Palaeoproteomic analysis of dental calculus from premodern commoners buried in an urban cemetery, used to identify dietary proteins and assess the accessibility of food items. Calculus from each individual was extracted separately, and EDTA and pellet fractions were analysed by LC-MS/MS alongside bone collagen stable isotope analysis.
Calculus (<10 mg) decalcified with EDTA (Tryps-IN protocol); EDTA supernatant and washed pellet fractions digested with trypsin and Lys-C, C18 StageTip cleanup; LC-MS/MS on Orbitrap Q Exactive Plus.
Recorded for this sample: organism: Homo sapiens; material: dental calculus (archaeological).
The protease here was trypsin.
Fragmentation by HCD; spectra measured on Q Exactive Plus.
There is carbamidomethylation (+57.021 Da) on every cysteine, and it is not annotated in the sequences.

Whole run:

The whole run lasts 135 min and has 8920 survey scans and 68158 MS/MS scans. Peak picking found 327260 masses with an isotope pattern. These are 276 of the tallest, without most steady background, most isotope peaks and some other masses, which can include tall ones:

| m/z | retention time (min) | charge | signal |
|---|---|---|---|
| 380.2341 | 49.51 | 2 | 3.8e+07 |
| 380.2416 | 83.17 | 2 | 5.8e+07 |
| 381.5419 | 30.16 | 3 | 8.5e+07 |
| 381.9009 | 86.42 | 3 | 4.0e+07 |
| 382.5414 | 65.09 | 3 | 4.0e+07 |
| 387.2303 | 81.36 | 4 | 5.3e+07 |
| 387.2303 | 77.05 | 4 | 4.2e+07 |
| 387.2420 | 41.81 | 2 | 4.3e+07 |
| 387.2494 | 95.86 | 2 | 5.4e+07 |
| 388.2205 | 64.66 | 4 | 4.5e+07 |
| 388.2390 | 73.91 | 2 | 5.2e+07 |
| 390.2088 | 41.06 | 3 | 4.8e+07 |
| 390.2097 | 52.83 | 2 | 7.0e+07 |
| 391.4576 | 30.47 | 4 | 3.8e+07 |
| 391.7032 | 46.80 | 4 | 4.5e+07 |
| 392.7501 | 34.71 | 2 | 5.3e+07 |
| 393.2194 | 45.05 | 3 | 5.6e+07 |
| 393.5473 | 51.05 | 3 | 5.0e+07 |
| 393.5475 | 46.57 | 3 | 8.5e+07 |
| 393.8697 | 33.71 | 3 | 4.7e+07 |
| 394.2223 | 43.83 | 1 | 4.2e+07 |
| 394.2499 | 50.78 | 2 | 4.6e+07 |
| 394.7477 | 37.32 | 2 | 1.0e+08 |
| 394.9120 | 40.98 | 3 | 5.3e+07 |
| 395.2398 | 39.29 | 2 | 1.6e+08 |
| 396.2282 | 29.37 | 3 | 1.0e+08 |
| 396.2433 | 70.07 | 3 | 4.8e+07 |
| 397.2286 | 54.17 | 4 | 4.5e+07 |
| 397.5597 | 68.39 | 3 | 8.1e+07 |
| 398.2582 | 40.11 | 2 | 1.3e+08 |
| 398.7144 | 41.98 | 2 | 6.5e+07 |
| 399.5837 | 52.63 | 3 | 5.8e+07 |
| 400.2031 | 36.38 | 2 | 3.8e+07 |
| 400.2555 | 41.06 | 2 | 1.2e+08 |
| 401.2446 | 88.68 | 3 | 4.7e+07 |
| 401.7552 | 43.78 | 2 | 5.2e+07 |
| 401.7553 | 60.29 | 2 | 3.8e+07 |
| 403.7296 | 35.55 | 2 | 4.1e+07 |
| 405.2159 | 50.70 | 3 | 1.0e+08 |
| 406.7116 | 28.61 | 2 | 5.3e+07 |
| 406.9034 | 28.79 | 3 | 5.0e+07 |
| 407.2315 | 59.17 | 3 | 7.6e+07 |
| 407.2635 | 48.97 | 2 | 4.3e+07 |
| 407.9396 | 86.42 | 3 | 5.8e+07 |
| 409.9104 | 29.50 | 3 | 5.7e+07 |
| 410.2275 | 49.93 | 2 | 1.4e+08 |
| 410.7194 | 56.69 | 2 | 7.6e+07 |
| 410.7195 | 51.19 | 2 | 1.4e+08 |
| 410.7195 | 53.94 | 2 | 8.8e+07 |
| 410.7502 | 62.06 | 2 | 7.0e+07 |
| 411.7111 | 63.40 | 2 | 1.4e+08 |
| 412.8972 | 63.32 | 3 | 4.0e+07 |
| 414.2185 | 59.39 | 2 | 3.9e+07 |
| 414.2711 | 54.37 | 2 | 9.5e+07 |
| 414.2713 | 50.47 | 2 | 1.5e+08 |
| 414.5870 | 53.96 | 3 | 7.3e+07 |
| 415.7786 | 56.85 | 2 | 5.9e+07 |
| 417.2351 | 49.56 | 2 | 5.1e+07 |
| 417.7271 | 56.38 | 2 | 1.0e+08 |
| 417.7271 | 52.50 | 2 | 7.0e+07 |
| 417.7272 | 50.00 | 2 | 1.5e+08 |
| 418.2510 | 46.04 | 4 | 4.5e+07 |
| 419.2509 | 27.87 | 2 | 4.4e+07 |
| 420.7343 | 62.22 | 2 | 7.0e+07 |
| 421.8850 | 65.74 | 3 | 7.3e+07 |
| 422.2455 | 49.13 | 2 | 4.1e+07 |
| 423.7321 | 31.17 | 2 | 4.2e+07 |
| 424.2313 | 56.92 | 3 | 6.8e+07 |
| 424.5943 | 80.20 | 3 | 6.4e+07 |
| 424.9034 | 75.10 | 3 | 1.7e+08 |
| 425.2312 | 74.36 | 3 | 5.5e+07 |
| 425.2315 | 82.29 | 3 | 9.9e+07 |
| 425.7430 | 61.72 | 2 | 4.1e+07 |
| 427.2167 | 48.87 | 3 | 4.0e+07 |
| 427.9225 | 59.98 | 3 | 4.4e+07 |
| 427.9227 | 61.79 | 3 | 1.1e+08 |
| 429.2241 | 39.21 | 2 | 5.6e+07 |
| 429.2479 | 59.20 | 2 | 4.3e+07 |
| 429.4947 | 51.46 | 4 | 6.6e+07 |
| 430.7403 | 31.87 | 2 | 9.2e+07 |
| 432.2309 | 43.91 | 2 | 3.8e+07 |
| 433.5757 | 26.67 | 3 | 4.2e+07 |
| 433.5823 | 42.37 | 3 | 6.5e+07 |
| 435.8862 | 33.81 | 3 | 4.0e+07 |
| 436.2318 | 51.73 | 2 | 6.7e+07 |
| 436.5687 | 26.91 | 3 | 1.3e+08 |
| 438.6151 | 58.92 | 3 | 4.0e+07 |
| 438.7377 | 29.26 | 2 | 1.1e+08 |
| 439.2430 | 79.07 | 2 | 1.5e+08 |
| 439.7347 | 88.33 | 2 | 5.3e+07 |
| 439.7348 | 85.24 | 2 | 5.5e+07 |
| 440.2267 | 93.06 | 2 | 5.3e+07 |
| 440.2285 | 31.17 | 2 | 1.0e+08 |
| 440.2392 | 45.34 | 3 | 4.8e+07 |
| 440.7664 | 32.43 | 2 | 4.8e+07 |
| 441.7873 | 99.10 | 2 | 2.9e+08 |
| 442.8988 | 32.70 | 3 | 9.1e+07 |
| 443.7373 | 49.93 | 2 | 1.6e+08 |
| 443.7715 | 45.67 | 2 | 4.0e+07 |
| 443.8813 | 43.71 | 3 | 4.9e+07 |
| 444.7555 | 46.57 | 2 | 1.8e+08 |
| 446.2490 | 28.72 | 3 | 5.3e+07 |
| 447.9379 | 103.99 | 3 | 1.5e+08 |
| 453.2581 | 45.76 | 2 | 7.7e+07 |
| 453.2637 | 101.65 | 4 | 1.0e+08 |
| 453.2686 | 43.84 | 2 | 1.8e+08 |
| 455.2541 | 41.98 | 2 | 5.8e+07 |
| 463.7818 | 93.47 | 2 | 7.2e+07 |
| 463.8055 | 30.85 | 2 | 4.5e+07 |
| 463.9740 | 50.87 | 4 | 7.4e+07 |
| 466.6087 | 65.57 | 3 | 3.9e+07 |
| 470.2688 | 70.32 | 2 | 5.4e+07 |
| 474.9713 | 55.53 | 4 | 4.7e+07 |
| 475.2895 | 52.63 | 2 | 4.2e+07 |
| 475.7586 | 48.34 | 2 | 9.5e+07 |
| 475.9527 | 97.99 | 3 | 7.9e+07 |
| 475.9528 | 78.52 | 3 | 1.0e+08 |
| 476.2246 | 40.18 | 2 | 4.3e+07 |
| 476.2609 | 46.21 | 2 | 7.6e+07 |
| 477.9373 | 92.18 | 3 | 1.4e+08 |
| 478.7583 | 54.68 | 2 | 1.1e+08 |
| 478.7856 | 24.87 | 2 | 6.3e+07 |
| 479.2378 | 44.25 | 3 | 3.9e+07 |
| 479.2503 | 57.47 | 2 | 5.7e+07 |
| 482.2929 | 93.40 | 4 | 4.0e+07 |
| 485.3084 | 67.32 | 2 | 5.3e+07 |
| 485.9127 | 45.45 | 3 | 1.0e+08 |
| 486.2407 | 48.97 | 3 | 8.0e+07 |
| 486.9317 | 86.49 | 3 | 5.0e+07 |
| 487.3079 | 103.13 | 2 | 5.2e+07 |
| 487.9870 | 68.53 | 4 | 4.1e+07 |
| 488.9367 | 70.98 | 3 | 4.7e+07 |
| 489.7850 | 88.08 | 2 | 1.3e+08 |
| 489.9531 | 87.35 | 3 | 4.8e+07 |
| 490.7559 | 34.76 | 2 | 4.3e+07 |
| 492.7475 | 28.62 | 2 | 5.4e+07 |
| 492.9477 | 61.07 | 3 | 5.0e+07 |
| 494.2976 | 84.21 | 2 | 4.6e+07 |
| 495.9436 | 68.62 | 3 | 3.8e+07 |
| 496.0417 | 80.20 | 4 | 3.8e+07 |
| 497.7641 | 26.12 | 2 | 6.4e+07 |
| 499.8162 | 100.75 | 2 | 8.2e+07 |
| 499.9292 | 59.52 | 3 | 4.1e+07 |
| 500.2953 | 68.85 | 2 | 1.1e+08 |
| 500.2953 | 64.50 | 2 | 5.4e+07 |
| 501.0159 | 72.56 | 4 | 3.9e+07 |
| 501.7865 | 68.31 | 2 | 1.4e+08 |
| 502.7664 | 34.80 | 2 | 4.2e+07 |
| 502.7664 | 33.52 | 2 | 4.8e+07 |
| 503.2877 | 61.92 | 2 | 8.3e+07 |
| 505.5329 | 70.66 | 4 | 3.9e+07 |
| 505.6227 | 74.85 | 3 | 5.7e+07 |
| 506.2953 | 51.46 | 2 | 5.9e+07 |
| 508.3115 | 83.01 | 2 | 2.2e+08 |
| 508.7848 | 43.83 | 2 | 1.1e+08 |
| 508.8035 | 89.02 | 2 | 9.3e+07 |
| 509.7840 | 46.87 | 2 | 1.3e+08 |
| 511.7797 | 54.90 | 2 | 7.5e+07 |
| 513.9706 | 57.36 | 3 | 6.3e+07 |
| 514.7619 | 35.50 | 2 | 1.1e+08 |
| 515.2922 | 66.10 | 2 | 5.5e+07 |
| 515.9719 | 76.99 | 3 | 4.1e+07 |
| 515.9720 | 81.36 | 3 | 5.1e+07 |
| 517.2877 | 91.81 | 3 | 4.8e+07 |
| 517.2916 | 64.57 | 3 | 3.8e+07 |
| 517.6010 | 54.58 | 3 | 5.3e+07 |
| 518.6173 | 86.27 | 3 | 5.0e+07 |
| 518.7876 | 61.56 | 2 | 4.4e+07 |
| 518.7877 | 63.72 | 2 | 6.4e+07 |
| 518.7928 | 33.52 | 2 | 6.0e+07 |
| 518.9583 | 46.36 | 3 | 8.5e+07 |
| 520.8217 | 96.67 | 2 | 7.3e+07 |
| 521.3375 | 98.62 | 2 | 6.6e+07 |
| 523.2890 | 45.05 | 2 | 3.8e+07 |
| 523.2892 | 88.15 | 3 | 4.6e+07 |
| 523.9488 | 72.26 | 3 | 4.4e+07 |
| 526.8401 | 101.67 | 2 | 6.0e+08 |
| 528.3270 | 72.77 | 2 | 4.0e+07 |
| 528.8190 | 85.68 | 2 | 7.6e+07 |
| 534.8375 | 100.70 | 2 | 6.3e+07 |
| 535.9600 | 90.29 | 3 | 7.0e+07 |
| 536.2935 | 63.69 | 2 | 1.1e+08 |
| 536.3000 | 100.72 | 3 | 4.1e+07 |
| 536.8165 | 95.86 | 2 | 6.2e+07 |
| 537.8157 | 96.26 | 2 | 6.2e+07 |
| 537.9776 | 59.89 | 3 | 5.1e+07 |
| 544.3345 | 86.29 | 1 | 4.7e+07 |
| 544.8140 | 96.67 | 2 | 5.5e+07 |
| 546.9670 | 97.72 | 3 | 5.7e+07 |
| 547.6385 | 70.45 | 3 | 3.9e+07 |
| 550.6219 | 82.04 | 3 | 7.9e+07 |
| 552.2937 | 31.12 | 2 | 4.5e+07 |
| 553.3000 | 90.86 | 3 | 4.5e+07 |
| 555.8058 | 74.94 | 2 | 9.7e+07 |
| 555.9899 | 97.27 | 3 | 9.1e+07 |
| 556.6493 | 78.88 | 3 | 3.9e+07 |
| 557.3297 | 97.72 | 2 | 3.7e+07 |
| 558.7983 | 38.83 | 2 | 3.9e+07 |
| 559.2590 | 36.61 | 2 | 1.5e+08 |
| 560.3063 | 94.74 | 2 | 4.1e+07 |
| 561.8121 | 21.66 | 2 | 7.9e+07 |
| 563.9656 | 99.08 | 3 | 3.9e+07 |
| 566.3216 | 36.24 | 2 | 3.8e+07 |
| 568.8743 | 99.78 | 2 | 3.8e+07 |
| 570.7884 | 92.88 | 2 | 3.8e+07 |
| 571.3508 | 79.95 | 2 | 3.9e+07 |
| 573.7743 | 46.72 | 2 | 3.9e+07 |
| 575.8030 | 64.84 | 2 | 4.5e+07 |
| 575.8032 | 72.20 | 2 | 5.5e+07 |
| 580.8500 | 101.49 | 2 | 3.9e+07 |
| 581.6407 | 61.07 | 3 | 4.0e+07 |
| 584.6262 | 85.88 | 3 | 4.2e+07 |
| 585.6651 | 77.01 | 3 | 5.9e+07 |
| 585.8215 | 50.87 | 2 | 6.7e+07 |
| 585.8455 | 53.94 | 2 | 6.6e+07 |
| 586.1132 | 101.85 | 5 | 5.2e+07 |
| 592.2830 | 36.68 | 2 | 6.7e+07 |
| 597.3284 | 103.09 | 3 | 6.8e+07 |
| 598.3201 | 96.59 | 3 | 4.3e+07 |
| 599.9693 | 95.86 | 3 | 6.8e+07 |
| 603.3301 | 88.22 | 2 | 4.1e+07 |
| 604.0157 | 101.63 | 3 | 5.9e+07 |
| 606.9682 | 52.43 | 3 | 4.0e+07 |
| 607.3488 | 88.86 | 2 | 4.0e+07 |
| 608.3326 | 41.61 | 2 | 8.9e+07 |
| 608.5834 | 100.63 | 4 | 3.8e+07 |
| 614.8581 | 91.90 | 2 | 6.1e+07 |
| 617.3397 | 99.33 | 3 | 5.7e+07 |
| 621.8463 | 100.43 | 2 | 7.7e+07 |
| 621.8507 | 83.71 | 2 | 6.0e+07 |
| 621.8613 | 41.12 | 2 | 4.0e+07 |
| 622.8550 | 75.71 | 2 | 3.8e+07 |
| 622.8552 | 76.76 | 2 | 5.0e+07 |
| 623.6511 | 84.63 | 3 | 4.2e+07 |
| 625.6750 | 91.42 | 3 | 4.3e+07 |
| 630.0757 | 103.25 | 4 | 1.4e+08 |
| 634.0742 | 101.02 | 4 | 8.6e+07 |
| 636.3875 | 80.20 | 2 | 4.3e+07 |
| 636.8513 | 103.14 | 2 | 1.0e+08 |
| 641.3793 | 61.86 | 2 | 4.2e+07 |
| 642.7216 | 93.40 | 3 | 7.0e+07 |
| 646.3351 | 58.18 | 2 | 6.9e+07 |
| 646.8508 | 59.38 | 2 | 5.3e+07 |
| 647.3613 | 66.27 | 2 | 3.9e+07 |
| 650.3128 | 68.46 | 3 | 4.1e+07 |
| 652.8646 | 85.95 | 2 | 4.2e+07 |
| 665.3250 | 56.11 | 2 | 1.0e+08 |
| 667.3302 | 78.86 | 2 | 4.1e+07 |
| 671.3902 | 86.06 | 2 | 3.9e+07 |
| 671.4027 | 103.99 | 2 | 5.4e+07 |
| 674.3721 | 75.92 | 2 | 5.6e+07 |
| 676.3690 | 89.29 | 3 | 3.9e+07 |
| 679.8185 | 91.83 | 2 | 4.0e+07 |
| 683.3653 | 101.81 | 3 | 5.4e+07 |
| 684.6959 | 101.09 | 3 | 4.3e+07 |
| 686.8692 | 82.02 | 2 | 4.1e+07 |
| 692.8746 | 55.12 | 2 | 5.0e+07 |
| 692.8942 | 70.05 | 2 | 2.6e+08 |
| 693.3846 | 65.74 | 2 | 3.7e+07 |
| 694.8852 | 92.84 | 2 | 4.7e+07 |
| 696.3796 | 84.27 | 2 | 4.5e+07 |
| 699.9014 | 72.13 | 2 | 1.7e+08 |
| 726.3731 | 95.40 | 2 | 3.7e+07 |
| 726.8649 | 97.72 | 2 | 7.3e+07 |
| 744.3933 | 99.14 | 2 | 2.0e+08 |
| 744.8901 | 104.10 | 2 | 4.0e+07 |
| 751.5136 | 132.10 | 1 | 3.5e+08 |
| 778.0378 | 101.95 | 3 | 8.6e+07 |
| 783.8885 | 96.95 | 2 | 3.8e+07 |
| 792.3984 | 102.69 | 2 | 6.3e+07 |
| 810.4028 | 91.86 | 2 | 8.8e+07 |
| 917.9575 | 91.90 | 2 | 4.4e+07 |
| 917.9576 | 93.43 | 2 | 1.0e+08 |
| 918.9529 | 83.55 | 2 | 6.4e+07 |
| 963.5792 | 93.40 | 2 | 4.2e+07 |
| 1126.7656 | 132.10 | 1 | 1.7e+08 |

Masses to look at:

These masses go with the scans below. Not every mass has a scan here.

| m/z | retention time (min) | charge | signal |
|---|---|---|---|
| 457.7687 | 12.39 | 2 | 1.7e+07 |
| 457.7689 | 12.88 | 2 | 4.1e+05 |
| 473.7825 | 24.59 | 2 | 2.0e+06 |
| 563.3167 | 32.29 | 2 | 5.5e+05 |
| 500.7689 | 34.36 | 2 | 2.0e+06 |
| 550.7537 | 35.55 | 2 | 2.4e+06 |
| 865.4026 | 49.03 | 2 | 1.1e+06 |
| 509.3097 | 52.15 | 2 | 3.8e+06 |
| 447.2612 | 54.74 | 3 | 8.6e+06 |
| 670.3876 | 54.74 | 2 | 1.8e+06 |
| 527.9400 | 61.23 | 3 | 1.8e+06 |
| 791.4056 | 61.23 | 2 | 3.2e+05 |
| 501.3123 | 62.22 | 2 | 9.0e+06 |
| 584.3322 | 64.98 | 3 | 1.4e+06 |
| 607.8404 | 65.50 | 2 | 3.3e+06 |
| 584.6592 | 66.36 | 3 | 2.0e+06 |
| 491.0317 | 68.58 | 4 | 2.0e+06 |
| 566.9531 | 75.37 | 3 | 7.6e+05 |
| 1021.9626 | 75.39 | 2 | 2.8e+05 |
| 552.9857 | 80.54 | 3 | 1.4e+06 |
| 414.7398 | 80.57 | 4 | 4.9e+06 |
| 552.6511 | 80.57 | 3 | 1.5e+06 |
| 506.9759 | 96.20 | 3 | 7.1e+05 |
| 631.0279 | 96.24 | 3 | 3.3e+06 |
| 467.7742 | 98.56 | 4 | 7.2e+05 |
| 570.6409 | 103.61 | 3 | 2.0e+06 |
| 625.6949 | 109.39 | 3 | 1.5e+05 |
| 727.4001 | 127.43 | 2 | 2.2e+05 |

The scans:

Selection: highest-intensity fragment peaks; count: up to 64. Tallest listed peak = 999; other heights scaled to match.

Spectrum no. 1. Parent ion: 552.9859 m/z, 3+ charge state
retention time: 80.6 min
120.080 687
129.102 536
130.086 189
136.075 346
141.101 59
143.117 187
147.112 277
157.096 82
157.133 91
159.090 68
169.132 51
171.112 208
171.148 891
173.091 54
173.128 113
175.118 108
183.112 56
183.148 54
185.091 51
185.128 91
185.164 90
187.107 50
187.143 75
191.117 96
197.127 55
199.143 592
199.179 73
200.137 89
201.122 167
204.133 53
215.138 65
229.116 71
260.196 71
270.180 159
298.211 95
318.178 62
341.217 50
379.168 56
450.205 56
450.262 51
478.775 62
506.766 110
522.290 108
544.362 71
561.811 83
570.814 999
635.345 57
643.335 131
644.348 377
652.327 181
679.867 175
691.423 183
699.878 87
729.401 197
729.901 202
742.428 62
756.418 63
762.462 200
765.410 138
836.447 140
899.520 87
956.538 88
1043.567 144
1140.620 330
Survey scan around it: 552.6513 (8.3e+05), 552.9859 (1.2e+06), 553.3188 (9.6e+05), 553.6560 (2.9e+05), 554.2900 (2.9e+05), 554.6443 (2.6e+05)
Assigned peaks: {"y1": 147.11, "y2": 204.13, "y6": 691.42, "y7": 762.46, "y8": 899.52, "y8(2+)": 450.26, "y9": 956.54, "y9(2+)": 478.78, "y10": 1043.57, "y10(2+)": 522.29, "y11": 1140.62, "y11(2+)": 570.81, "y12(2+)": 644.35, "y13(2+)": 679.87, "y14(2+)": 729.40, "b2": 199.14, "b3": 298.21, "y1-18": 129.10, "y1-17": 130.09, "y2-17": 187.11, "y11-18(2+)": 561.81, "y12-18(2+)": 635.35, "a2": 171.15, "internal-VA-28": 143.12, "internal-PS-28": 157.10, "internal-AI-28": 157.13, "internal-VA": 171.11, "internal-PS": 185.09, "internal-AI": 185.13, "internal-VVA": 270.18, "internal-VAF": 318.18, "internal-PSGH": 379.17, "internal-PSGHA": 450.21, "Imm-F": 120.08, "y14(2+)+i": 729.90}
Top hit: VVVAFPSGHAFAIRGK picked at isotope +1 (confidence 99%)

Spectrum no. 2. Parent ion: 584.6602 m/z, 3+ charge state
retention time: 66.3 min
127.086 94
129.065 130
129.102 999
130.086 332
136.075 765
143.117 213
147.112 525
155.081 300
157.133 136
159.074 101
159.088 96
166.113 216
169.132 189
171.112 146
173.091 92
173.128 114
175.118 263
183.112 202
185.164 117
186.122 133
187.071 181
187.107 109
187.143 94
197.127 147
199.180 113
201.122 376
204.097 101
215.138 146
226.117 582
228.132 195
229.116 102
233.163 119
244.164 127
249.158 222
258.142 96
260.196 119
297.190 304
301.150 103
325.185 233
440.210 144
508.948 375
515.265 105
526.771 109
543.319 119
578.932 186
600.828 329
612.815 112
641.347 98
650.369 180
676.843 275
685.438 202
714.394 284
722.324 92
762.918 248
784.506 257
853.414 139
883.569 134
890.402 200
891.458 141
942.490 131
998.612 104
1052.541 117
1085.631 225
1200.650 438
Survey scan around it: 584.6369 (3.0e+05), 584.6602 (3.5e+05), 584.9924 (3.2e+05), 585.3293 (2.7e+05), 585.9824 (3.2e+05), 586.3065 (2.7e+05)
Assigned peaks: {"y1": 147.11, "y6": 685.44, "y7": 784.51, "y8": 883.57, "y9": 998.61, "y10": 1085.63, "y10(2+)": 543.32, "y11": 1200.65, "y11(2+)": 600.83, "y12(2+)": 650.37, "y14(2+)": 714.39, "y15(2+)": 762.92, "y15(3+)": 508.95, "b2": 129.07, "b3": 228.13, "b4": 325.19, "y1-18": 129.10, "y1-17": 130.09, "a4": 297.19, "internal-PGA": 226.12, "internal-PGAVN(+0.98)": 440.21}
Top hit: GAVPGAVN(+0.98)SDVVVRPSVK (confidence 99%)

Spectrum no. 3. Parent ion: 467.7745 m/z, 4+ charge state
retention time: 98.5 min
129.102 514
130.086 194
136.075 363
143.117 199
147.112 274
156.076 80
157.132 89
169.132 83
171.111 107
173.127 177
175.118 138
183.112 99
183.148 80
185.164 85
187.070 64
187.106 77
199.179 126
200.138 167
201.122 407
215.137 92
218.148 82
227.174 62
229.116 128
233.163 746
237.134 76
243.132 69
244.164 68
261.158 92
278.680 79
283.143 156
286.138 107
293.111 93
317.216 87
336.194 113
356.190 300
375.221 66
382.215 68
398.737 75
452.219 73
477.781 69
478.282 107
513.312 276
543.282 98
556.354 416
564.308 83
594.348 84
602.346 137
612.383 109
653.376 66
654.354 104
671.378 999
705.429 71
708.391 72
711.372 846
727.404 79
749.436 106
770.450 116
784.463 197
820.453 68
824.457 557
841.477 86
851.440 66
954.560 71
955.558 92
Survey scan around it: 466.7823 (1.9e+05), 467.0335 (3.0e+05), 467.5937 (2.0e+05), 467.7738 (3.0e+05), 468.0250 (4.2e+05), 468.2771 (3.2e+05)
Assigned peaks: {"y1": 147.11, "y4(2+)": 244.16, "y16(2+)": 841.48, "b8": 784.46, "y1-18": 129.10, "y1-17": 130.09, "a2": 157.13}
Top hit: ALGVEVSKALNPAEQVIK picked at isotope +2 (confidence 40%)

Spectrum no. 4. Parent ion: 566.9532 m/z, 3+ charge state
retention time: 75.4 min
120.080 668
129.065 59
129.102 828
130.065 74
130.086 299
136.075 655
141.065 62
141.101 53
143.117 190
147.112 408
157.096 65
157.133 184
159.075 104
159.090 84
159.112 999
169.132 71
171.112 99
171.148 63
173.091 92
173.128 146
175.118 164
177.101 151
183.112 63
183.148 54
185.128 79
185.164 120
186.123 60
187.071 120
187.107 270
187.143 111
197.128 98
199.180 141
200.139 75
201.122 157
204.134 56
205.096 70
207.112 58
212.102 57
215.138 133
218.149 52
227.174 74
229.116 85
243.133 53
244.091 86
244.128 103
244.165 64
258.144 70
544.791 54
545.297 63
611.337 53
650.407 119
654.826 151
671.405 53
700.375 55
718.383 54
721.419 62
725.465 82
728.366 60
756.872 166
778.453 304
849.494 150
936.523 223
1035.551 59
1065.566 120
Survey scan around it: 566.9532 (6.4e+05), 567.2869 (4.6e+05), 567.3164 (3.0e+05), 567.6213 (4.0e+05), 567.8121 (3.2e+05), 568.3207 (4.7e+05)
Assigned peaks: {"y1": 147.11, "y7": 778.45, "y8": 849.49, "y9": 936.52, "y10": 1065.57, "y13(2+)": 654.83, "y14(2+)": 728.37, "y15(2+)": 756.87, "b2": 187.11, "b3": 244.13, "y1-18": 129.10, "y1-17": 130.09, "y3-17(2+)": 200.14, "a2": 159.11, "internal-AG": 129.07, "internal-SA-18": 141.07, "internal-VG": 157.10, "internal-SA": 159.08, "internal-GF-28": 177.10, "internal-GE": 187.07, "internal-GF": 205.10, "internal-GGE": 244.09, "Imm-F": 120.08}
Top hit: SVGFGGEESAGASFLRK (confidence 99%)

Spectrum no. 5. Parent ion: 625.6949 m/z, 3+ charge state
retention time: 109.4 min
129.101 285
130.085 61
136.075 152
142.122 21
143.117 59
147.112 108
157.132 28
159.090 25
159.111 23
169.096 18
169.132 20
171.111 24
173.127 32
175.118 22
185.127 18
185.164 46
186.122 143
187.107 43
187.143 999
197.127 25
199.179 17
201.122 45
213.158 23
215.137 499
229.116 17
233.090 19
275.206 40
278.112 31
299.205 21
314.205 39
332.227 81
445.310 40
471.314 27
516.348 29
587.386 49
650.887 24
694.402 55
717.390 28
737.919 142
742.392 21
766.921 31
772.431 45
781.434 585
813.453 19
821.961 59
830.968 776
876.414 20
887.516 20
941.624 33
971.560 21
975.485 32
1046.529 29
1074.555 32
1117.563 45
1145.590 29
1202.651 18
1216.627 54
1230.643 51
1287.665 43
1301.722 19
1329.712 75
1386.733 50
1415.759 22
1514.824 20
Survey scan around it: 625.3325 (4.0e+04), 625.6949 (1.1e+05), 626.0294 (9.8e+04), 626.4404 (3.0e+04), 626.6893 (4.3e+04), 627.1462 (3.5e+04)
Assigned peaks: {"y1": 147.11, "y2": 275.21, "y3": 332.23, "y4": 445.31, "y5": 516.35, "y6": 587.39, "y9": 941.62, "y9(2+)": 471.31, "y12(2+)": 650.89, "y13(2+)": 694.40, "y14(2+)": 737.92, "y15(2+)": 781.43, "y16(2+)": 830.97, "y17(2+)": 887.52, "b2": 215.14, "b3": 314.21, "y1-18": 129.10, "y1-17": 130.09, "y16-18(2+)": 821.96, "b2-18": 197.13, "a2": 187.14, "internal-VA-28": 143.12, "internal-AL-28": 157.13, "internal-VS-28": 159.11, "internal-VS-18": 169.10, "internal-VA": 171.11, "internal-AL": 185.13, "internal-LV-28": 185.16, "internal-GK": 186.12, "internal-VS": 187.11, "internal-ID-28": 201.12, "internal-LV": 213.16, "internal-ID": 229.12, "internal-LGK": 299.21}
Top hit: TLVSSSMIDRVVAALGKK (confidence 99%)

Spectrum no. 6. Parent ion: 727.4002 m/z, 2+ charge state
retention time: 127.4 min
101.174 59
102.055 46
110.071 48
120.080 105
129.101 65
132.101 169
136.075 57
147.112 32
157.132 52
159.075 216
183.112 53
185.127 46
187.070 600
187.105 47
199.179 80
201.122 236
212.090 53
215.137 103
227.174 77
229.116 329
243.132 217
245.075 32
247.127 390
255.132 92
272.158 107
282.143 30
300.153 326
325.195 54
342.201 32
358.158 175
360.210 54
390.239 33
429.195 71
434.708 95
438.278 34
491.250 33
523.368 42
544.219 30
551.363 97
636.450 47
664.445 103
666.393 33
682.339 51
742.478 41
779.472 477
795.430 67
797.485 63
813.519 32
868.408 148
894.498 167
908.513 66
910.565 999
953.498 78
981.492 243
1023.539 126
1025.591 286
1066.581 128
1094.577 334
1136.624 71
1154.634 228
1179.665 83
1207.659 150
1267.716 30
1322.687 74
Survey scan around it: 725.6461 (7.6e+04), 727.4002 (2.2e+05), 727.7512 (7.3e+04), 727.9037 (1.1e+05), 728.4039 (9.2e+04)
Assigned peaks: {"y1": 132.10, "y2": 247.13, "y3": 360.21, "y6": 742.48, "y7": 813.52, "y8": 910.57, "y9": 1025.59, "y10": 1154.63, "y11": 1267.72, "b2": 187.07, "b3": 300.15, "b4": 429.20, "b5": 544.22, "b8": 868.41, "b8(2+)": 434.71, "b9": 981.49, "b9(2+)": 491.25, "b10": 1094.58, "b11": 1207.66, "b12": 1322.69, "y2-18": 229.12, "y3-18": 342.20, "y10-18": 1136.62, "b3-18": 282.14, "a2": 159.08, "a3": 272.16, "a9": 953.50, "a10": 1066.58, "a11": 1179.67, "internal-AL-28": 157.13, "internal-AL": 185.13, "internal-LL-28": 199.18, "internal-LE-28": 215.14, "internal-LL": 227.17, "internal-LE": 243.13, "internal-ED": 245.08, "internal-PAR": 325.20, "internal-LED": 358.16, "internal-PARL": 438.28, "internal-PARLL": 551.36, "internal-PARLLL": 664.45, "Imm-E": 102.06}
Top hit: DALEDPARLLLDL (confidence 99%)

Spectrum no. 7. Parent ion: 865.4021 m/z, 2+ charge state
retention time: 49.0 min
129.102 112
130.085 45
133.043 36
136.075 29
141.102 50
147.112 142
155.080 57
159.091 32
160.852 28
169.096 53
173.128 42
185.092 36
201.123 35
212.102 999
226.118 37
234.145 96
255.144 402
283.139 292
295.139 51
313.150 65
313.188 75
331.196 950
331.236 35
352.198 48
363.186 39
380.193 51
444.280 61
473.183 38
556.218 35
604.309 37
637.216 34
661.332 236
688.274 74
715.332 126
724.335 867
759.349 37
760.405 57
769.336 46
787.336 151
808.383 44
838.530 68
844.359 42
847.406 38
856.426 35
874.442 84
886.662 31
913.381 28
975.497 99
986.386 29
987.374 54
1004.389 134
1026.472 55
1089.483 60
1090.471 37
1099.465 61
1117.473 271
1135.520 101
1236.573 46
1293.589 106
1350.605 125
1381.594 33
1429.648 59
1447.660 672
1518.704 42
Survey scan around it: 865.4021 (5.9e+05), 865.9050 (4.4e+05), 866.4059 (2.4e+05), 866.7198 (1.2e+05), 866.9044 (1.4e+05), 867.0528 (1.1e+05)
Assigned peaks: {"y1": 147.11, "y2": 234.15, "y3": 331.20, "y4": 444.28, "y5": 604.31, "y6": 661.33, "y7": 760.41, "y8": 874.44, "y9": 975.50, "y10": 1135.52, "y11": 1236.57, "y12": 1293.59, "y13": 1350.61, "y14": 1447.66, "y14(2+)": 724.34, "y15": 1518.70, "y16(2+)": 808.38, "b3": 212.10, "b4": 283.14, "b5": 380.19, "y1-18": 129.10, "y1-17": 130.09, "y3-18": 313.19, "y8-18": 856.43, "y14-18": 1429.65, "y14-18(2+)": 715.33, "b15-18": 1381.59, "a4": 255.14, "a5": 352.20, "internal-PA-28": 141.10, "internal-GP": 155.08, "internal-PA": 169.10, "internal-PS": 185.09, "internal-GPA": 226.12, "internal-PGGT": 313.15, "internal-PGGTC": 473.18, "Imm-C(cam)": 133.04}
Top hit: GGPAPGGTCTNVGCIPSK (confidence 99%)

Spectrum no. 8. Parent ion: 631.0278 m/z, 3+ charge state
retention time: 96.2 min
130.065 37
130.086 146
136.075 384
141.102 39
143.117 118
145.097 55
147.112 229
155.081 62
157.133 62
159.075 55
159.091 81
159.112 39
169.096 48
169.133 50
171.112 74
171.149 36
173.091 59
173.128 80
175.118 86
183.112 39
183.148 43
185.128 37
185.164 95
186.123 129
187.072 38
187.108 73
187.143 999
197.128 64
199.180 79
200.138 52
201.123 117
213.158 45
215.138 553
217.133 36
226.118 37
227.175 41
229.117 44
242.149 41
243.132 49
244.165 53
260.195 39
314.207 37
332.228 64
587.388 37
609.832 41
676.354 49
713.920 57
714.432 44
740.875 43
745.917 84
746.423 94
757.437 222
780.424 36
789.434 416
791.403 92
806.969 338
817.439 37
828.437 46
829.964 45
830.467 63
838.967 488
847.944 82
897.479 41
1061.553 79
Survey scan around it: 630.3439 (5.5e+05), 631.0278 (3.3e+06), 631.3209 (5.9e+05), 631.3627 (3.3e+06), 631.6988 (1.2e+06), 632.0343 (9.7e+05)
Relative to scan 5, the neutral mass is about 16.00 Da heavier. Recurring here: scan 5's b2, b3, y1, y3 and y6. Shifted by that mass, divided by the ion's charge: scan 5's y14(2+) to 745.92, y15(2+) to 789.43, y16(2+) to 838.97.
Assigned peaks: {"y1": 147.11, "y3": 332.23, "y6": 587.39, "y14(2+)": 745.92, "y15(2+)": 789.43, "y16(2+)": 838.97, "b2": 215.14, "b3": 314.21, "b15(2+)": 780.42, "y1-17": 130.09, "y14-64(2+)": 713.92, "y15-64(2+)": 757.44, "y16-64(2+)": 806.97, "y16-18(2+)": 829.96, "b2-18": 197.13, "a2": 187.14, "internal-VA-28": 143.12, "internal-AL-28": 157.13, "internal-VS-28": 159.11, "internal-VS-18": 169.10, "internal-VA": 171.11, "internal-AL": 185.13, "internal-LV-28": 185.16, "internal-GK": 186.12, "internal-VS": 187.11, "internal-ID-28": 201.12, "internal-LV": 213.16, "internal-ID": 229.12, "internal-VAA": 242.15, "y14(2+)+i": 746.42, "y16-18(2+)+i": 830.47}
Top hit: TLVSSSM(+15.99)IDRVVAALGKK (confidence 90%)

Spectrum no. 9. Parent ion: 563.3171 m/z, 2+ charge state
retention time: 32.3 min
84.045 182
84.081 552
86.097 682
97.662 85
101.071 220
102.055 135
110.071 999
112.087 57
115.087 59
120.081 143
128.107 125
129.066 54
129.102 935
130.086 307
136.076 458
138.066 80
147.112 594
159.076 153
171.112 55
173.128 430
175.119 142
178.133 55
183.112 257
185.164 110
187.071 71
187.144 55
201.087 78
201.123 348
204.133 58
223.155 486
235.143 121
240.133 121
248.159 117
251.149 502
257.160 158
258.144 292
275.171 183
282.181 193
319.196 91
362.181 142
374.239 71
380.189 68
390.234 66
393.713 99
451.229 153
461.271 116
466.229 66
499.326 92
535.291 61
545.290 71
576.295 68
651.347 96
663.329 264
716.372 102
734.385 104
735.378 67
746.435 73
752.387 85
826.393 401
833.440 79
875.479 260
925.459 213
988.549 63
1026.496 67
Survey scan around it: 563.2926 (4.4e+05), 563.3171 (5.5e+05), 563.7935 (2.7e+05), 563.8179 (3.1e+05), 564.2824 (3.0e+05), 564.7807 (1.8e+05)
Assigned peaks: {"y1": 147.11, "y2": 275.17, "y3": 374.24, "y7": 746.44, "y8": 875.48, "y9": 988.55, "b2": 251.15, "b3": 380.19, "b4": 451.23, "b6": 651.35, "b7": 752.39, "y1-18": 129.10, "y1-17": 130.09, "y2-18": 257.16, "y2-17": 258.14, "y5-17": 545.29, "b3-18": 362.18, "b7-18": 734.39, "b8-18": 833.44, "a2": 223.16, "internal-IS-28": 173.13, "internal-IS-18": 183.11, "internal-EA": 201.09, "internal-IS": 201.12, "Imm-E-18": 84.05, "Imm-K-17": 84.08, "Imm-L/I": 86.10, "Imm-Q": 101.07, "Imm-E": 102.06, "Imm-H": 110.07}
Top hit: HLEAISTVQK (confidence 99%)

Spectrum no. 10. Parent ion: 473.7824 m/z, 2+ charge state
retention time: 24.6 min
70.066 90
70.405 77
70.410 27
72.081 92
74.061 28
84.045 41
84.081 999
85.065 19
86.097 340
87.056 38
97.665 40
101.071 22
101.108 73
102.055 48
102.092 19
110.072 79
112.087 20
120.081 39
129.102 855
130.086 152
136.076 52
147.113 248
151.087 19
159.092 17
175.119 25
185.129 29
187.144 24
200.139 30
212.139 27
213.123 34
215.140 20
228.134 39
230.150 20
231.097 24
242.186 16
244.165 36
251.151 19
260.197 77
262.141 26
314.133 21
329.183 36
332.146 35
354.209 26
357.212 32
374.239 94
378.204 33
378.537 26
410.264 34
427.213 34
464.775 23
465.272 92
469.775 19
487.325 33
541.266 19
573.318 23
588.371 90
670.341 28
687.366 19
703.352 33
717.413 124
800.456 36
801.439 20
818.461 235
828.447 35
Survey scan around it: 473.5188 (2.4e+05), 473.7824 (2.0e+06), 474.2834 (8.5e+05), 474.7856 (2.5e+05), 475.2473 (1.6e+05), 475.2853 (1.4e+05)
Assigned peaks: {"y1": 147.11, "y2": 260.20, "y3": 374.24, "y4": 487.33, "y4(2+)": 244.17, "y5": 588.37, "y6": 717.41, "y7": 818.46, "b2": 230.15, "b5": 573.32, "b6": 687.37, "b7": 800.46, "y1-18": 129.10, "y1-17": 130.09, "y2-18": 242.19, "y3-17": 357.21, "y7-17": 801.44, "b2-18": 212.14, "b2-17": 213.12, "b6-17": 670.34, "a1": 101.11, "precursor-18(2+)": 464.78, "precursor-17(2+)": 465.27, "internal-TET-18": 314.13, "internal-TIN": 329.18, "internal-TET": 332.15, "Imm-T": 74.06, "Imm-E-18": 84.05, "Imm-K-17": 84.08, "Imm-L/I": 86.10, "Imm-N": 87.06, "Imm-E": 102.06}
Top hit: KTETINLK (confidence 99%)

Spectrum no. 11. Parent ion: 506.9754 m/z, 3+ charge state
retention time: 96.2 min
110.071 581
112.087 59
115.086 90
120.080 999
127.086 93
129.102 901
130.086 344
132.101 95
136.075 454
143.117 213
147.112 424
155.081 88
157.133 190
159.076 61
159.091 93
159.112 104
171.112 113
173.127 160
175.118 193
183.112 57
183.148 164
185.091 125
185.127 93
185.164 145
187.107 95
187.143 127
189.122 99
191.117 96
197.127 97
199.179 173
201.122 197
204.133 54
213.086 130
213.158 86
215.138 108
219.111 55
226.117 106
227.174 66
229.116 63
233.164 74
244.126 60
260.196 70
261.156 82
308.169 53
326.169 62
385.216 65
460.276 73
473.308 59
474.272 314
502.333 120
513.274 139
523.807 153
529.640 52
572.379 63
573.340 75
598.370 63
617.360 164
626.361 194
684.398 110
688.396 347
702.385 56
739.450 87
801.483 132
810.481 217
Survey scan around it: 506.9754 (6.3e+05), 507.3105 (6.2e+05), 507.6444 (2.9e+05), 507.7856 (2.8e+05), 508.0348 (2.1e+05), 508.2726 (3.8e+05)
Assigned peaks: {"y1": 147.11, "y2": 261.16, "y4": 473.31, "y5": 572.38, "b3": 385.22, "b4": 513.27, "b5": 626.36, "b6": 739.45, "b7": 810.48, "b8(2+)": 474.27, "b9(2+)": 523.81, "b10(2+)": 573.34, "y1-18": 129.10, "y1-17": 130.09, "y2-17": 244.13, "b2-17(2+)": 127.09, "internal-AHV": 308.17, "Imm-H": 110.07, "Imm-R-17": 112.09}
Top hit: RLDQLIAHVVLNK (confidence 99%)

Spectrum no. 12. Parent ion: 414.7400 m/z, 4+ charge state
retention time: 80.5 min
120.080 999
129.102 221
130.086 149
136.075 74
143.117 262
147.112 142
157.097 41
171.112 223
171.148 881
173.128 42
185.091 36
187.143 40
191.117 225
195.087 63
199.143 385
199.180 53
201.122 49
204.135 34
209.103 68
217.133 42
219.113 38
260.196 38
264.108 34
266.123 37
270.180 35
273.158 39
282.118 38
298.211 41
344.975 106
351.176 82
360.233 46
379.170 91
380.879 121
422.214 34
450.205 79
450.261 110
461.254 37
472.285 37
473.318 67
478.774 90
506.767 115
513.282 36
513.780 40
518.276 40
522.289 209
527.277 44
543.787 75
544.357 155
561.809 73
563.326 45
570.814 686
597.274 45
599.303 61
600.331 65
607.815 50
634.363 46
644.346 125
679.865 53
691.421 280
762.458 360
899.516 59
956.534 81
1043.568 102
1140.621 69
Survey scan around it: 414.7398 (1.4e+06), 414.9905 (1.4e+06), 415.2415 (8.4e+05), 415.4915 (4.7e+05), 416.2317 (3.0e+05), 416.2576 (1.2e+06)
Assigned peaks: {"y1": 147.11, "y2": 204.14, "y3": 360.23, "y4": 473.32, "y5": 544.36, "y6": 691.42, "y7": 762.46, "y8": 899.52, "y8(2+)": 450.26, "y9": 956.53, "y9(2+)": 478.77, "y10": 1043.57, "y10(2+)": 522.29, "y11": 1140.62, "y11(2+)": 570.81, "y11(3+)": 380.88, "y12(2+)": 644.35, "y13(2+)": 679.87, "b2": 199.14, "b3": 298.21, "y1-18": 129.10, "y1-17": 130.09, "y10-18(2+)": 513.28, "y10-17(2+)": 513.78, "y11-18(2+)": 561.81, "a2": 171.15, "internal-VA-28": 143.12, "internal-PS-28": 157.10, "internal-VA": 171.11, "internal-PS": 185.09, "internal-AF-28": 191.12, "internal-GH": 195.09, "internal-HA": 209.10, "internal-AF": 219.11, "internal-SGH-18": 264.11, "internal-GHA": 266.12, "internal-VVA": 270.18, "internal-SGH": 282.12, "internal-PSGH": 379.17, "internal-PSGHA": 450.21, "internal-PSGHAF": 597.27, "Imm-F": 120.08}
Top hit: VVVAFPSGHAFAIRGK (confidence 99%)

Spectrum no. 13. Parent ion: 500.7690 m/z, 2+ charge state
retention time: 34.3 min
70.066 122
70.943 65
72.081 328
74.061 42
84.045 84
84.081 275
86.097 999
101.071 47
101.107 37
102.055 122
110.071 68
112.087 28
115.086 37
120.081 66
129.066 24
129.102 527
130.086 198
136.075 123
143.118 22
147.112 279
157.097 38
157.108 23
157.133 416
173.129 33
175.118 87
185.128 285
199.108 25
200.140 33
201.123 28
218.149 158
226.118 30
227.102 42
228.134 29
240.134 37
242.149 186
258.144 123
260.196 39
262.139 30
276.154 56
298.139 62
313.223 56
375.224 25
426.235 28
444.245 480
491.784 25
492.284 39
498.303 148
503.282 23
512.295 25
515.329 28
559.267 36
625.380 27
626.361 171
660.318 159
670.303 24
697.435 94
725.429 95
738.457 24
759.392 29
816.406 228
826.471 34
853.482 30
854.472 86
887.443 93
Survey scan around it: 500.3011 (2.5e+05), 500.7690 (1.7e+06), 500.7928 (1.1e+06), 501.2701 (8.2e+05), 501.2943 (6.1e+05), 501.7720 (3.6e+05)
Assigned peaks: {"y1": 147.11, "y2": 218.15, "y4": 444.25, "y5": 559.27, "y6": 660.32, "y7": 759.39, "y8": 816.41, "y9": 887.44, "b2": 185.13, "b3": 242.15, "y1-18": 129.10, "y1-17": 130.09, "y2-18": 200.14, "y2-17": 201.12, "y4-18": 426.24, "a2": 157.13, "internal-AG-28": 101.07, "internal-AG": 129.07, "internal-GV": 157.10, "internal-PE-28": 199.11, "internal-PE": 227.10, "internal-AGV": 228.13, "internal-GVT-18": 240.13, "internal-GVT": 258.14, "internal-PEA": 298.14, "Imm-P": 70.07, "Imm-V": 72.08, "Imm-T": 74.06, "Imm-E-18": 84.05, "Imm-K-17": 84.08, "Imm-L/I": 86.10, "Imm-K": 101.11, "Imm-E": 102.06}
Top hit: LAGVTDPEAK (confidence 99%)

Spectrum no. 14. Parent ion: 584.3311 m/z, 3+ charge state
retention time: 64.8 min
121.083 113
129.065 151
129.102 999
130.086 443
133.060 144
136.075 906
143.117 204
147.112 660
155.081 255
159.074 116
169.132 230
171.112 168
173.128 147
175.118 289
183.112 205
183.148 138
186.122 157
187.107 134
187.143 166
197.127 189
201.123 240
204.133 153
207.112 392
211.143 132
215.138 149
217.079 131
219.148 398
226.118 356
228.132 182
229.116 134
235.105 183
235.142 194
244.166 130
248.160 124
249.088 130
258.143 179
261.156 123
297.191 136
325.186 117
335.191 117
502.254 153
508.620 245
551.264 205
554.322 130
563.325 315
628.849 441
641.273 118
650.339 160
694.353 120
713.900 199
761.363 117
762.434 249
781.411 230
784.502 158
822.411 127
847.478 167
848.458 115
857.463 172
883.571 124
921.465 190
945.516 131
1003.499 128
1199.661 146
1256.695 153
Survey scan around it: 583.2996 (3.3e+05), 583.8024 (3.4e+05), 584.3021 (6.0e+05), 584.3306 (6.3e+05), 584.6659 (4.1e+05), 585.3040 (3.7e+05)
Relative to scan 2, the neutral mass is about 0.99 Da lighter. Recurring here: scan 2's b2, b3, b4, y1, y7 and y8. Shifted by that mass, divided by the ion's charge: that scan's y11 to 1199.66, y14(2+) to 713.90, y15(2+) to 762.43, y15(3+) to 508.62.
Assigned peaks: {"y1": 147.11, "y7": 784.50, "y8": 883.57, "y11": 1199.66, "y14(2+)": 713.90, "y15(2+)": 762.43, "y15(3+)": 508.62, "y17(2+)": 847.48, "b2": 129.07, "b3": 228.13, "b4": 325.19, "y1-18": 129.10, "y1-17": 130.09, "a4": 297.19}
Top hit: GAVPGAVNSDVVVRPSVK (confidence 90%)

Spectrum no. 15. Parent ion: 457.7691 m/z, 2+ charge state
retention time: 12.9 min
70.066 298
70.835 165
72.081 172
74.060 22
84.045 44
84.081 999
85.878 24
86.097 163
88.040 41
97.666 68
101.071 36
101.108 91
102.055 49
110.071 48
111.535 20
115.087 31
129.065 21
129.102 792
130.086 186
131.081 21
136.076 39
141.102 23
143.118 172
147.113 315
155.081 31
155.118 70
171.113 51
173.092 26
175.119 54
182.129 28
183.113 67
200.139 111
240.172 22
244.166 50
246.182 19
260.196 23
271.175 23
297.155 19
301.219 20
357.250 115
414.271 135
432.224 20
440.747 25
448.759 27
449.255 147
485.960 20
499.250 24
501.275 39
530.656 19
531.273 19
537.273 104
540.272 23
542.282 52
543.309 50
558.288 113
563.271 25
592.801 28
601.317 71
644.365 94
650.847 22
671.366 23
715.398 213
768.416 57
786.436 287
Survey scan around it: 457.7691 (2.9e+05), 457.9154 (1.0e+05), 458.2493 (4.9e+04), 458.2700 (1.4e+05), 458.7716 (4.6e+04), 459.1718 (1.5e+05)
Assigned peaks: {"y1": 147.11, "y2": 260.20, "y3": 357.25, "y4": 414.27, "y5": 543.31, "y6": 644.37, "y7": 715.40, "y8": 786.44, "b2": 200.14, "b3": 271.18, "b6": 558.29, "b8": 768.42, "y1-18": 129.10, "y1-17": 130.09, "b2-18": 182.13, "b2-17": 183.11, "b6-18": 540.27, "a1": 101.11, "precursor-18(2+)": 448.76, "precursor-17(2+)": 449.26, "internal-GP": 155.08, "internal-AT": 173.09, "Imm-P": 70.07, "Imm-T": 74.06, "Imm-E-18": 84.05, "Imm-K-17": 84.08, "Imm-L/I": 86.10, "Imm-E": 102.06}
Top hit: KAATEGPLK (confidence 99%)

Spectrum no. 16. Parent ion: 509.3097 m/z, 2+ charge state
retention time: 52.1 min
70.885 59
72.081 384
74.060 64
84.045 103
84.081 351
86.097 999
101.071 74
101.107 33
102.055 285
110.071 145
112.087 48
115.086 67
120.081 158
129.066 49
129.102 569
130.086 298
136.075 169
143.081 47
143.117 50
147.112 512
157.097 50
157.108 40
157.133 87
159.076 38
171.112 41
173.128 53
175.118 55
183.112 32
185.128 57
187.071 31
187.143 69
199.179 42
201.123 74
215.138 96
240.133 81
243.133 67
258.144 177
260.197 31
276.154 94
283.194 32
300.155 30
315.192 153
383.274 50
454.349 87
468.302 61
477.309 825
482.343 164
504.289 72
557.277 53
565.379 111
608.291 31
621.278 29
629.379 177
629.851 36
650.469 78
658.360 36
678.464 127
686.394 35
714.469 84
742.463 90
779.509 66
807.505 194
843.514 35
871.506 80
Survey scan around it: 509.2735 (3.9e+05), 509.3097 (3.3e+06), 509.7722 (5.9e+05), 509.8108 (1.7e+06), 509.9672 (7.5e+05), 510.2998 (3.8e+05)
Assigned peaks: {"y1": 147.11, "y2": 276.15, "b3": 383.27, "b4": 482.34, "b5": 629.38, "b5(2+)": 315.19, "b6": 742.46, "b7": 871.51, "y1-18": 129.10, "y1-17": 130.09, "y2-18": 258.14, "b5-64": 565.38, "b6-64": 678.46, "b7-64": 807.51, "a4": 454.35, "a6": 714.47, "a7": 843.51, "precursor-64(2+)": 477.31, "Imm-V": 72.08, "Imm-E-18": 84.05, "Imm-K-17": 84.08, "Imm-L/I": 86.10, "Imm-K": 101.11, "Imm-E": 102.06, "Imm-R-17": 112.09}
Top hit: RLIVM(+15.99)LEK (confidence 99%)

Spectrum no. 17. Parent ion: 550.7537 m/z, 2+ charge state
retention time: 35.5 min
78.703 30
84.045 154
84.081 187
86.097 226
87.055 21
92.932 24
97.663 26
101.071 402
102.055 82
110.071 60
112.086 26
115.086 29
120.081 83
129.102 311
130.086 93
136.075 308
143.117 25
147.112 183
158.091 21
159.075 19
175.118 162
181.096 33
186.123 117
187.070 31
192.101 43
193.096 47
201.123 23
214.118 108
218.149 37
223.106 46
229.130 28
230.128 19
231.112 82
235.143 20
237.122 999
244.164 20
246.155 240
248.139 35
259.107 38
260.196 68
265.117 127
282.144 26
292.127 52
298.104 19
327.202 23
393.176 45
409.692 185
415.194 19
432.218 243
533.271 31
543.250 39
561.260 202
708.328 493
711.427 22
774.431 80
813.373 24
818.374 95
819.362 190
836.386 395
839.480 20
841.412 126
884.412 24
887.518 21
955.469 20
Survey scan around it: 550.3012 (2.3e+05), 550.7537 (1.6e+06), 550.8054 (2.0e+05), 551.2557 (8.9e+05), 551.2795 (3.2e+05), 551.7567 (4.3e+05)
Assigned peaks: {"y1": 175.12, "y2": 246.16, "y4": 432.22, "y5": 561.26, "y6": 708.33, "y7": 836.39, "b2": 265.12, "b3": 393.18, "y1-17": 158.09, "y2-17": 229.13, "y4-17": 415.19, "y5-18": 543.25, "y7-18": 818.37, "y7-17": 819.36, "y7-18(2+)": 409.69, "a2": 237.12, "internal-EG-28": 159.08, "internal-EG": 187.07, "internal-YQ": 292.13, "Imm-E-18": 84.05, "Imm-Q": 101.07, "Imm-E": 102.06, "Imm-R-17": 112.09, "Imm-F": 120.08, "Imm-Y": 136.08}
Top hit: TYQFEGEAR (confidence 99%)

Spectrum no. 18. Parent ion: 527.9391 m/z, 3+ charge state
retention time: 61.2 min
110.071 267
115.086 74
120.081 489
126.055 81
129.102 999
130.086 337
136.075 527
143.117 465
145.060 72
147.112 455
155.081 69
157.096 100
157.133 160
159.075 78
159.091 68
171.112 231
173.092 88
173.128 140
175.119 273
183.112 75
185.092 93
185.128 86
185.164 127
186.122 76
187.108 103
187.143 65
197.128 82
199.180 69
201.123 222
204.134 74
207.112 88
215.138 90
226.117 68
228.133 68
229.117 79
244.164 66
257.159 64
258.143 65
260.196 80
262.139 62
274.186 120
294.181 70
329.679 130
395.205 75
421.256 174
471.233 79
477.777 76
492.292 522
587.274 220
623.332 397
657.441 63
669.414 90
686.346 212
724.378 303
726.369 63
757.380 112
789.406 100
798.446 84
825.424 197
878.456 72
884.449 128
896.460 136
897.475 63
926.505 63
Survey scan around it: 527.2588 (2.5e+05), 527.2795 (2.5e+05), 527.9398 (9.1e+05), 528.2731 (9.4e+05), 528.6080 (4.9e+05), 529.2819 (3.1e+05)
Assigned peaks: {"y1": 175.12, "y2": 274.19, "y3": 421.26, "y4": 492.29, "y5": 623.33, "y6": 724.38, "y7": 825.42, "y8": 896.46, "b2": 145.06, "b6": 587.27, "b7": 686.35, "b8": 757.38, "y2-17": 257.16, "y8-18": 878.46, "b10-18(2+)": 471.23, "Imm-F": 120.08}
Top hit: GSGKQEVATTMAFVR (confidence 99%)

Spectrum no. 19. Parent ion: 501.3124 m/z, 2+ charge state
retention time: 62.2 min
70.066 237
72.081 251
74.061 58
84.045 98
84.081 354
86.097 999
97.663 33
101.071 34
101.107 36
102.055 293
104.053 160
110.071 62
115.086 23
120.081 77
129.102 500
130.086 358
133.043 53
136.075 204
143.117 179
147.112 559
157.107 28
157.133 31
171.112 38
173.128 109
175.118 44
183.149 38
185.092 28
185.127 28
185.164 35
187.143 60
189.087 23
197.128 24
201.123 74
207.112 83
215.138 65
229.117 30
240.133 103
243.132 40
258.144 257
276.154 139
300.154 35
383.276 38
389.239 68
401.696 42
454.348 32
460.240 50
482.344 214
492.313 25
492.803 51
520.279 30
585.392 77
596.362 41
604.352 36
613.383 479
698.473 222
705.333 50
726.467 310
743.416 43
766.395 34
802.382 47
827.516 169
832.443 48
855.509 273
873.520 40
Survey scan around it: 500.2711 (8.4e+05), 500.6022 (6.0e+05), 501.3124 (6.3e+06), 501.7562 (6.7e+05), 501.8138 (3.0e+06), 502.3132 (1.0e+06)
Compared with scan 16, this peptide measures about 15.99 Da lighter. The peaks in common include that scan's b3, b4, y1 and y2. Moved by the same mass: scan 16's b5 to 613.38, b6 to 726.47, b7 to 855.51.
Assigned peaks: {"y1": 147.11, "y2": 276.15, "y3": 389.24, "y4": 520.28, "b3": 383.28, "b4": 482.34, "b5": 613.38, "b6": 726.47, "b7": 855.51, "y1-18": 129.10, "y1-17": 130.09, "y2-18": 258.14, "b5-17": 596.36, "a4": 454.35, "a5": 585.39, "a6": 698.47, "a7": 827.52, "precursor-17(2+)": 492.80, "internal-LE-28": 215.14, "internal-LE": 243.13, "Imm-V": 72.08, "Imm-E-18": 84.05, "Imm-K-17": 84.08, "Imm-L/I": 86.10, "Imm-K": 101.11, "Imm-E": 102.06, "Imm-M": 104.05}
Top hit: RLIVMLEK (confidence 99%)

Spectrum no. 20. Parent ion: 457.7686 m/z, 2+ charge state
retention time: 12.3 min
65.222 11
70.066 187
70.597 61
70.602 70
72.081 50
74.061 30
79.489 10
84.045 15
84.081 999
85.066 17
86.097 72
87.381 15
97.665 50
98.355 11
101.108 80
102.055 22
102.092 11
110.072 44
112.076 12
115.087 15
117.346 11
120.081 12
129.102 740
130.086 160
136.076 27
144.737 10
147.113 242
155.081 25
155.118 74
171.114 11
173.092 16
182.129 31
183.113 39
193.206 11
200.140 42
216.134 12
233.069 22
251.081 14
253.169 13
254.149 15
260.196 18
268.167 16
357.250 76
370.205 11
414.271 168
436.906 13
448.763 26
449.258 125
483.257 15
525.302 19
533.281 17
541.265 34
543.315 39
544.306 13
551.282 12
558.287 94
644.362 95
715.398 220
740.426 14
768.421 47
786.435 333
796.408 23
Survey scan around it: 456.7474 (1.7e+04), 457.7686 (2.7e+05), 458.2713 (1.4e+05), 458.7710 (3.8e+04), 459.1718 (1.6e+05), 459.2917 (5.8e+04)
Same precursor as scan 15. Shared peaks include scan 15's y1, y2, y3, y4, y5, y6, y7 and y8.
Assigned peaks: {"y1": 147.11, "y2": 260.20, "y3": 357.25, "y4": 414.27, "y5": 543.32, "y6": 644.36, "y7": 715.40, "y8": 786.44, "b2": 200.14, "b6": 558.29, "b8": 768.42, "y1-18": 129.10, "y1-17": 130.09, "y5-18": 525.30, "b2-18": 182.13, "b2-17": 183.11, "b3-18": 253.17, "b3-17": 254.15, "b5-18": 483.26, "b6-17": 541.27, "a1": 101.11, "a8": 740.43, "precursor-18(2+)": 448.76, "precursor-17(2+)": 449.26, "internal-GP": 155.08, "internal-AT": 173.09, "internal-GPL": 268.17, "Imm-P": 70.07, "Imm-T": 74.06, "Imm-E-18": 84.05, "Imm-K-17": 84.08, "Imm-L/I": 86.10, "Imm-E": 102.06}
Top hit: KAATEGPLK (confidence 99%)

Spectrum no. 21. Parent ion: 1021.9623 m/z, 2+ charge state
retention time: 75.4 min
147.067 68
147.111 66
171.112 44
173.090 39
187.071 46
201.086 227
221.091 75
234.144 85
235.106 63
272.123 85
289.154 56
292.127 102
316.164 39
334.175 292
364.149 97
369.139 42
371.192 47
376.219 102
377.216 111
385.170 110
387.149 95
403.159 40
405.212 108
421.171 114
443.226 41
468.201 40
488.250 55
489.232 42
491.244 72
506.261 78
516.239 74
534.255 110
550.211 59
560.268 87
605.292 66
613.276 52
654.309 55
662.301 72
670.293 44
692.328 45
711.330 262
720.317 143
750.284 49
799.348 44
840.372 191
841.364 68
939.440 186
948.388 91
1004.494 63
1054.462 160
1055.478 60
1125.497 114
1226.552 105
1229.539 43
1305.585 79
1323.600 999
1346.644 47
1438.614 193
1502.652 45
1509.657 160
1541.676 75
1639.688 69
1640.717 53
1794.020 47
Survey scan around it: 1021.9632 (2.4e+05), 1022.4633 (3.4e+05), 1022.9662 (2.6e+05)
Assigned peaks: {"y1": 147.11, "y2": 234.14, "y4": 376.22, "y5": 491.24, "y6": 654.31, "y7": 711.33, "y8": 840.37, "y9": 939.44, "y10": 1054.46, "y11": 1125.50, "y12": 1226.55, "y13": 1323.60, "y13(2+)": 662.30, "y14": 1438.61, "y15": 1509.66, "b2": 171.11, "b3": 334.18, "b4": 405.21, "b5": 534.26, "b6": 605.29, "b7": 720.32, "y13-18": 1305.59, "b3-18": 316.16, "b5-18": 516.24, "b8-18": 799.35, "a4": 377.22, "a5": 506.26, "a7": 692.33, "internal-TA": 173.09, "internal-AD": 187.07, "internal-AE": 201.09, "internal-GY": 221.09, "internal-YA": 235.11, "internal-AEA": 272.12, "internal-GYA": 292.13, "internal-YAE": 364.15, "internal-ADPT": 385.17, "internal-AEAD": 387.15, "internal-GYAE": 421.17}
Top hit: LGYAEADPTADVEGYDAASK (confidence 99%)

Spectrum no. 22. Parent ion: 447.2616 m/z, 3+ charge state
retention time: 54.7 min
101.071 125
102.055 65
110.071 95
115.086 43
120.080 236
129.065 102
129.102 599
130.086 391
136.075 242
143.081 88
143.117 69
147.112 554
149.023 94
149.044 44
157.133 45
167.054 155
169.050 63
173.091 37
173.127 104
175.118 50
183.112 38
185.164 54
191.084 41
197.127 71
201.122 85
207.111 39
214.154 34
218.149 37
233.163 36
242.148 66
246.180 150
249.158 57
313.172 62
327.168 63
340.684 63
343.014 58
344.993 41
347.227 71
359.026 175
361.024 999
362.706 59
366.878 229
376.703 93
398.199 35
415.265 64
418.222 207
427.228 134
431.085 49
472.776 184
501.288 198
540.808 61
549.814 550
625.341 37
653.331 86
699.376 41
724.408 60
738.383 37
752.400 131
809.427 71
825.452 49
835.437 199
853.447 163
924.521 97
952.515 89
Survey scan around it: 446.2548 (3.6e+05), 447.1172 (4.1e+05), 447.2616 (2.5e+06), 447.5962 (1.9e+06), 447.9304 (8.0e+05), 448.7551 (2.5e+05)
Assigned peaks: {"y1": 147.11, "y2": 246.18, "y3": 347.23, "y8(2+)": 415.27, "y9(2+)": 472.78, "y10(2+)": 501.29, "y11(2+)": 549.81, "y11(3+)": 366.88, "b2": 129.07, "b3": 242.15, "y1-18": 129.10, "y1-17": 130.09, "y11-18(2+)": 540.81, "a2": 101.07, "a3": 214.15}
Top hit: GAIPGN(+0.98)RGGIVTVK (confidence 98%)

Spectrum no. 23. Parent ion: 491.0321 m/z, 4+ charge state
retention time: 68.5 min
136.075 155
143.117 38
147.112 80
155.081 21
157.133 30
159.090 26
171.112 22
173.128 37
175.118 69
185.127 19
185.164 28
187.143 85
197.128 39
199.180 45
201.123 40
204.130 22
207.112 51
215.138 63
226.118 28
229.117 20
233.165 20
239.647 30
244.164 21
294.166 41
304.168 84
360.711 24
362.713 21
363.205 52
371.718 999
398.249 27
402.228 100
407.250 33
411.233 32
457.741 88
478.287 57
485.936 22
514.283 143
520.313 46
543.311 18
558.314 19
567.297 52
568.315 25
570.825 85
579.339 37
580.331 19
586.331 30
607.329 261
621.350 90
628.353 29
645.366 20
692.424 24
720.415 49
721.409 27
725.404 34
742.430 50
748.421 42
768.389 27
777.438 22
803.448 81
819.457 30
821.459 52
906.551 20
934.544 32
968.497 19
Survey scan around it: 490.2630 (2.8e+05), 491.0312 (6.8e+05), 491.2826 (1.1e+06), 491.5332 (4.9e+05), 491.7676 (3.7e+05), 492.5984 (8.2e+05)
Assigned peaks: {"y1": 175.12, "y7": 742.43, "y7(2+)": 371.72, "y9(2+)": 457.74, "y10(2+)": 514.28, "y11(2+)": 570.83, "y12(2+)": 621.35, "b2": 294.17, "b3": 407.25, "b3(2+)": 204.13, "b4": 478.29, "b4(2+)": 239.65, "b5": 607.33, "b5(2+)": 304.17, "b6": 720.42, "b6(2+)": 360.71, "b7": 821.46, "b7(2+)": 411.23, "b8": 934.54, "y6-17": 628.35, "y7-17": 725.40, "y7-18(2+)": 362.71, "y7-17(2+)": 363.21, "b7-18": 803.45, "b7-18(2+)": 402.23, "a8": 906.55, "internal-LG-28": 143.12, "internal-PG": 155.08, "internal-IA-28": 157.13, "internal-LG": 171.11, "internal-IA": 185.13, "internal-IT-28": 187.14, "internal-IT-18": 197.13, "internal-IT": 215.14, "internal-PGA": 226.12, "internal-PGAVSR": 568.32}
Top hit: RHIAEITLLGDPGAVSRR (confidence 99%)

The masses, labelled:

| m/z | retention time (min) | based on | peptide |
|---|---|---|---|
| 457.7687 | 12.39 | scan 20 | KAATEGPLK |
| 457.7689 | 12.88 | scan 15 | KAATEGPLK |
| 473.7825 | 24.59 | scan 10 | KTETINLK |
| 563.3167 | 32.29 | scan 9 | HLEAISTVQK |
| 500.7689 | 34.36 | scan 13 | LAGVTDPEAK |
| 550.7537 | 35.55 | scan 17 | TYQFEGEAR |
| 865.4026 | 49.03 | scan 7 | GGPAPGGTCTNVGCIPSK |
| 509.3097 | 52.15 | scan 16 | RLIVM(+15.99)LEK |
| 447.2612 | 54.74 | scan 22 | GAIPGN(+0.98)RGGIVTVK |
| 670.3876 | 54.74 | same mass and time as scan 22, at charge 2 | GAIPGN(+0.98)RGGIVTVK |
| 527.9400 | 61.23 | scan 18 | GSGKQEVATTMAFVR |
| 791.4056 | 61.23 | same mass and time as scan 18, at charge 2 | GSGKQEVATTMAFVR |
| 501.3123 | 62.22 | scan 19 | RLIVMLEK |
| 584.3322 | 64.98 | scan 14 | GAVPGAVNSDVVVRPSVK |
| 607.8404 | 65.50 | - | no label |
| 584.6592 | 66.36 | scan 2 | GAVPGAVN(+0.98)SDVVVRPSVK |
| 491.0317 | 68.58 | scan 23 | RHIAEITLLGDPGAVSRR |
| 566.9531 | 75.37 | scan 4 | SVGFGGEESAGASFLRK |
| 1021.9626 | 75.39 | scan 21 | LGYAEADPTADVEGYDAASK |
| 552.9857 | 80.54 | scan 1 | VVVAFPSGHAFAIRGK picked at isotope +1 |
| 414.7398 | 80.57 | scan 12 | VVVAFPSGHAFAIRGK |
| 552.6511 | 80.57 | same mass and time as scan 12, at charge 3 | VVVAFPSGHAFAIRGK |
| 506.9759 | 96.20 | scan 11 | RLDQLIAHVVLNK |
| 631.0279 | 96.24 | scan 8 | TLVSSSM(+15.99)IDRVVAALGKK |
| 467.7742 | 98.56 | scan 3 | ALGVEVSKALNPAEQVIK picked at isotope +2 (only a guess) |
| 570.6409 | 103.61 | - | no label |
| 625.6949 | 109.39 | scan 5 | TLVSSSMIDRVVAALGKK |
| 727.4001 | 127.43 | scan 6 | DALEDPARLLLDL |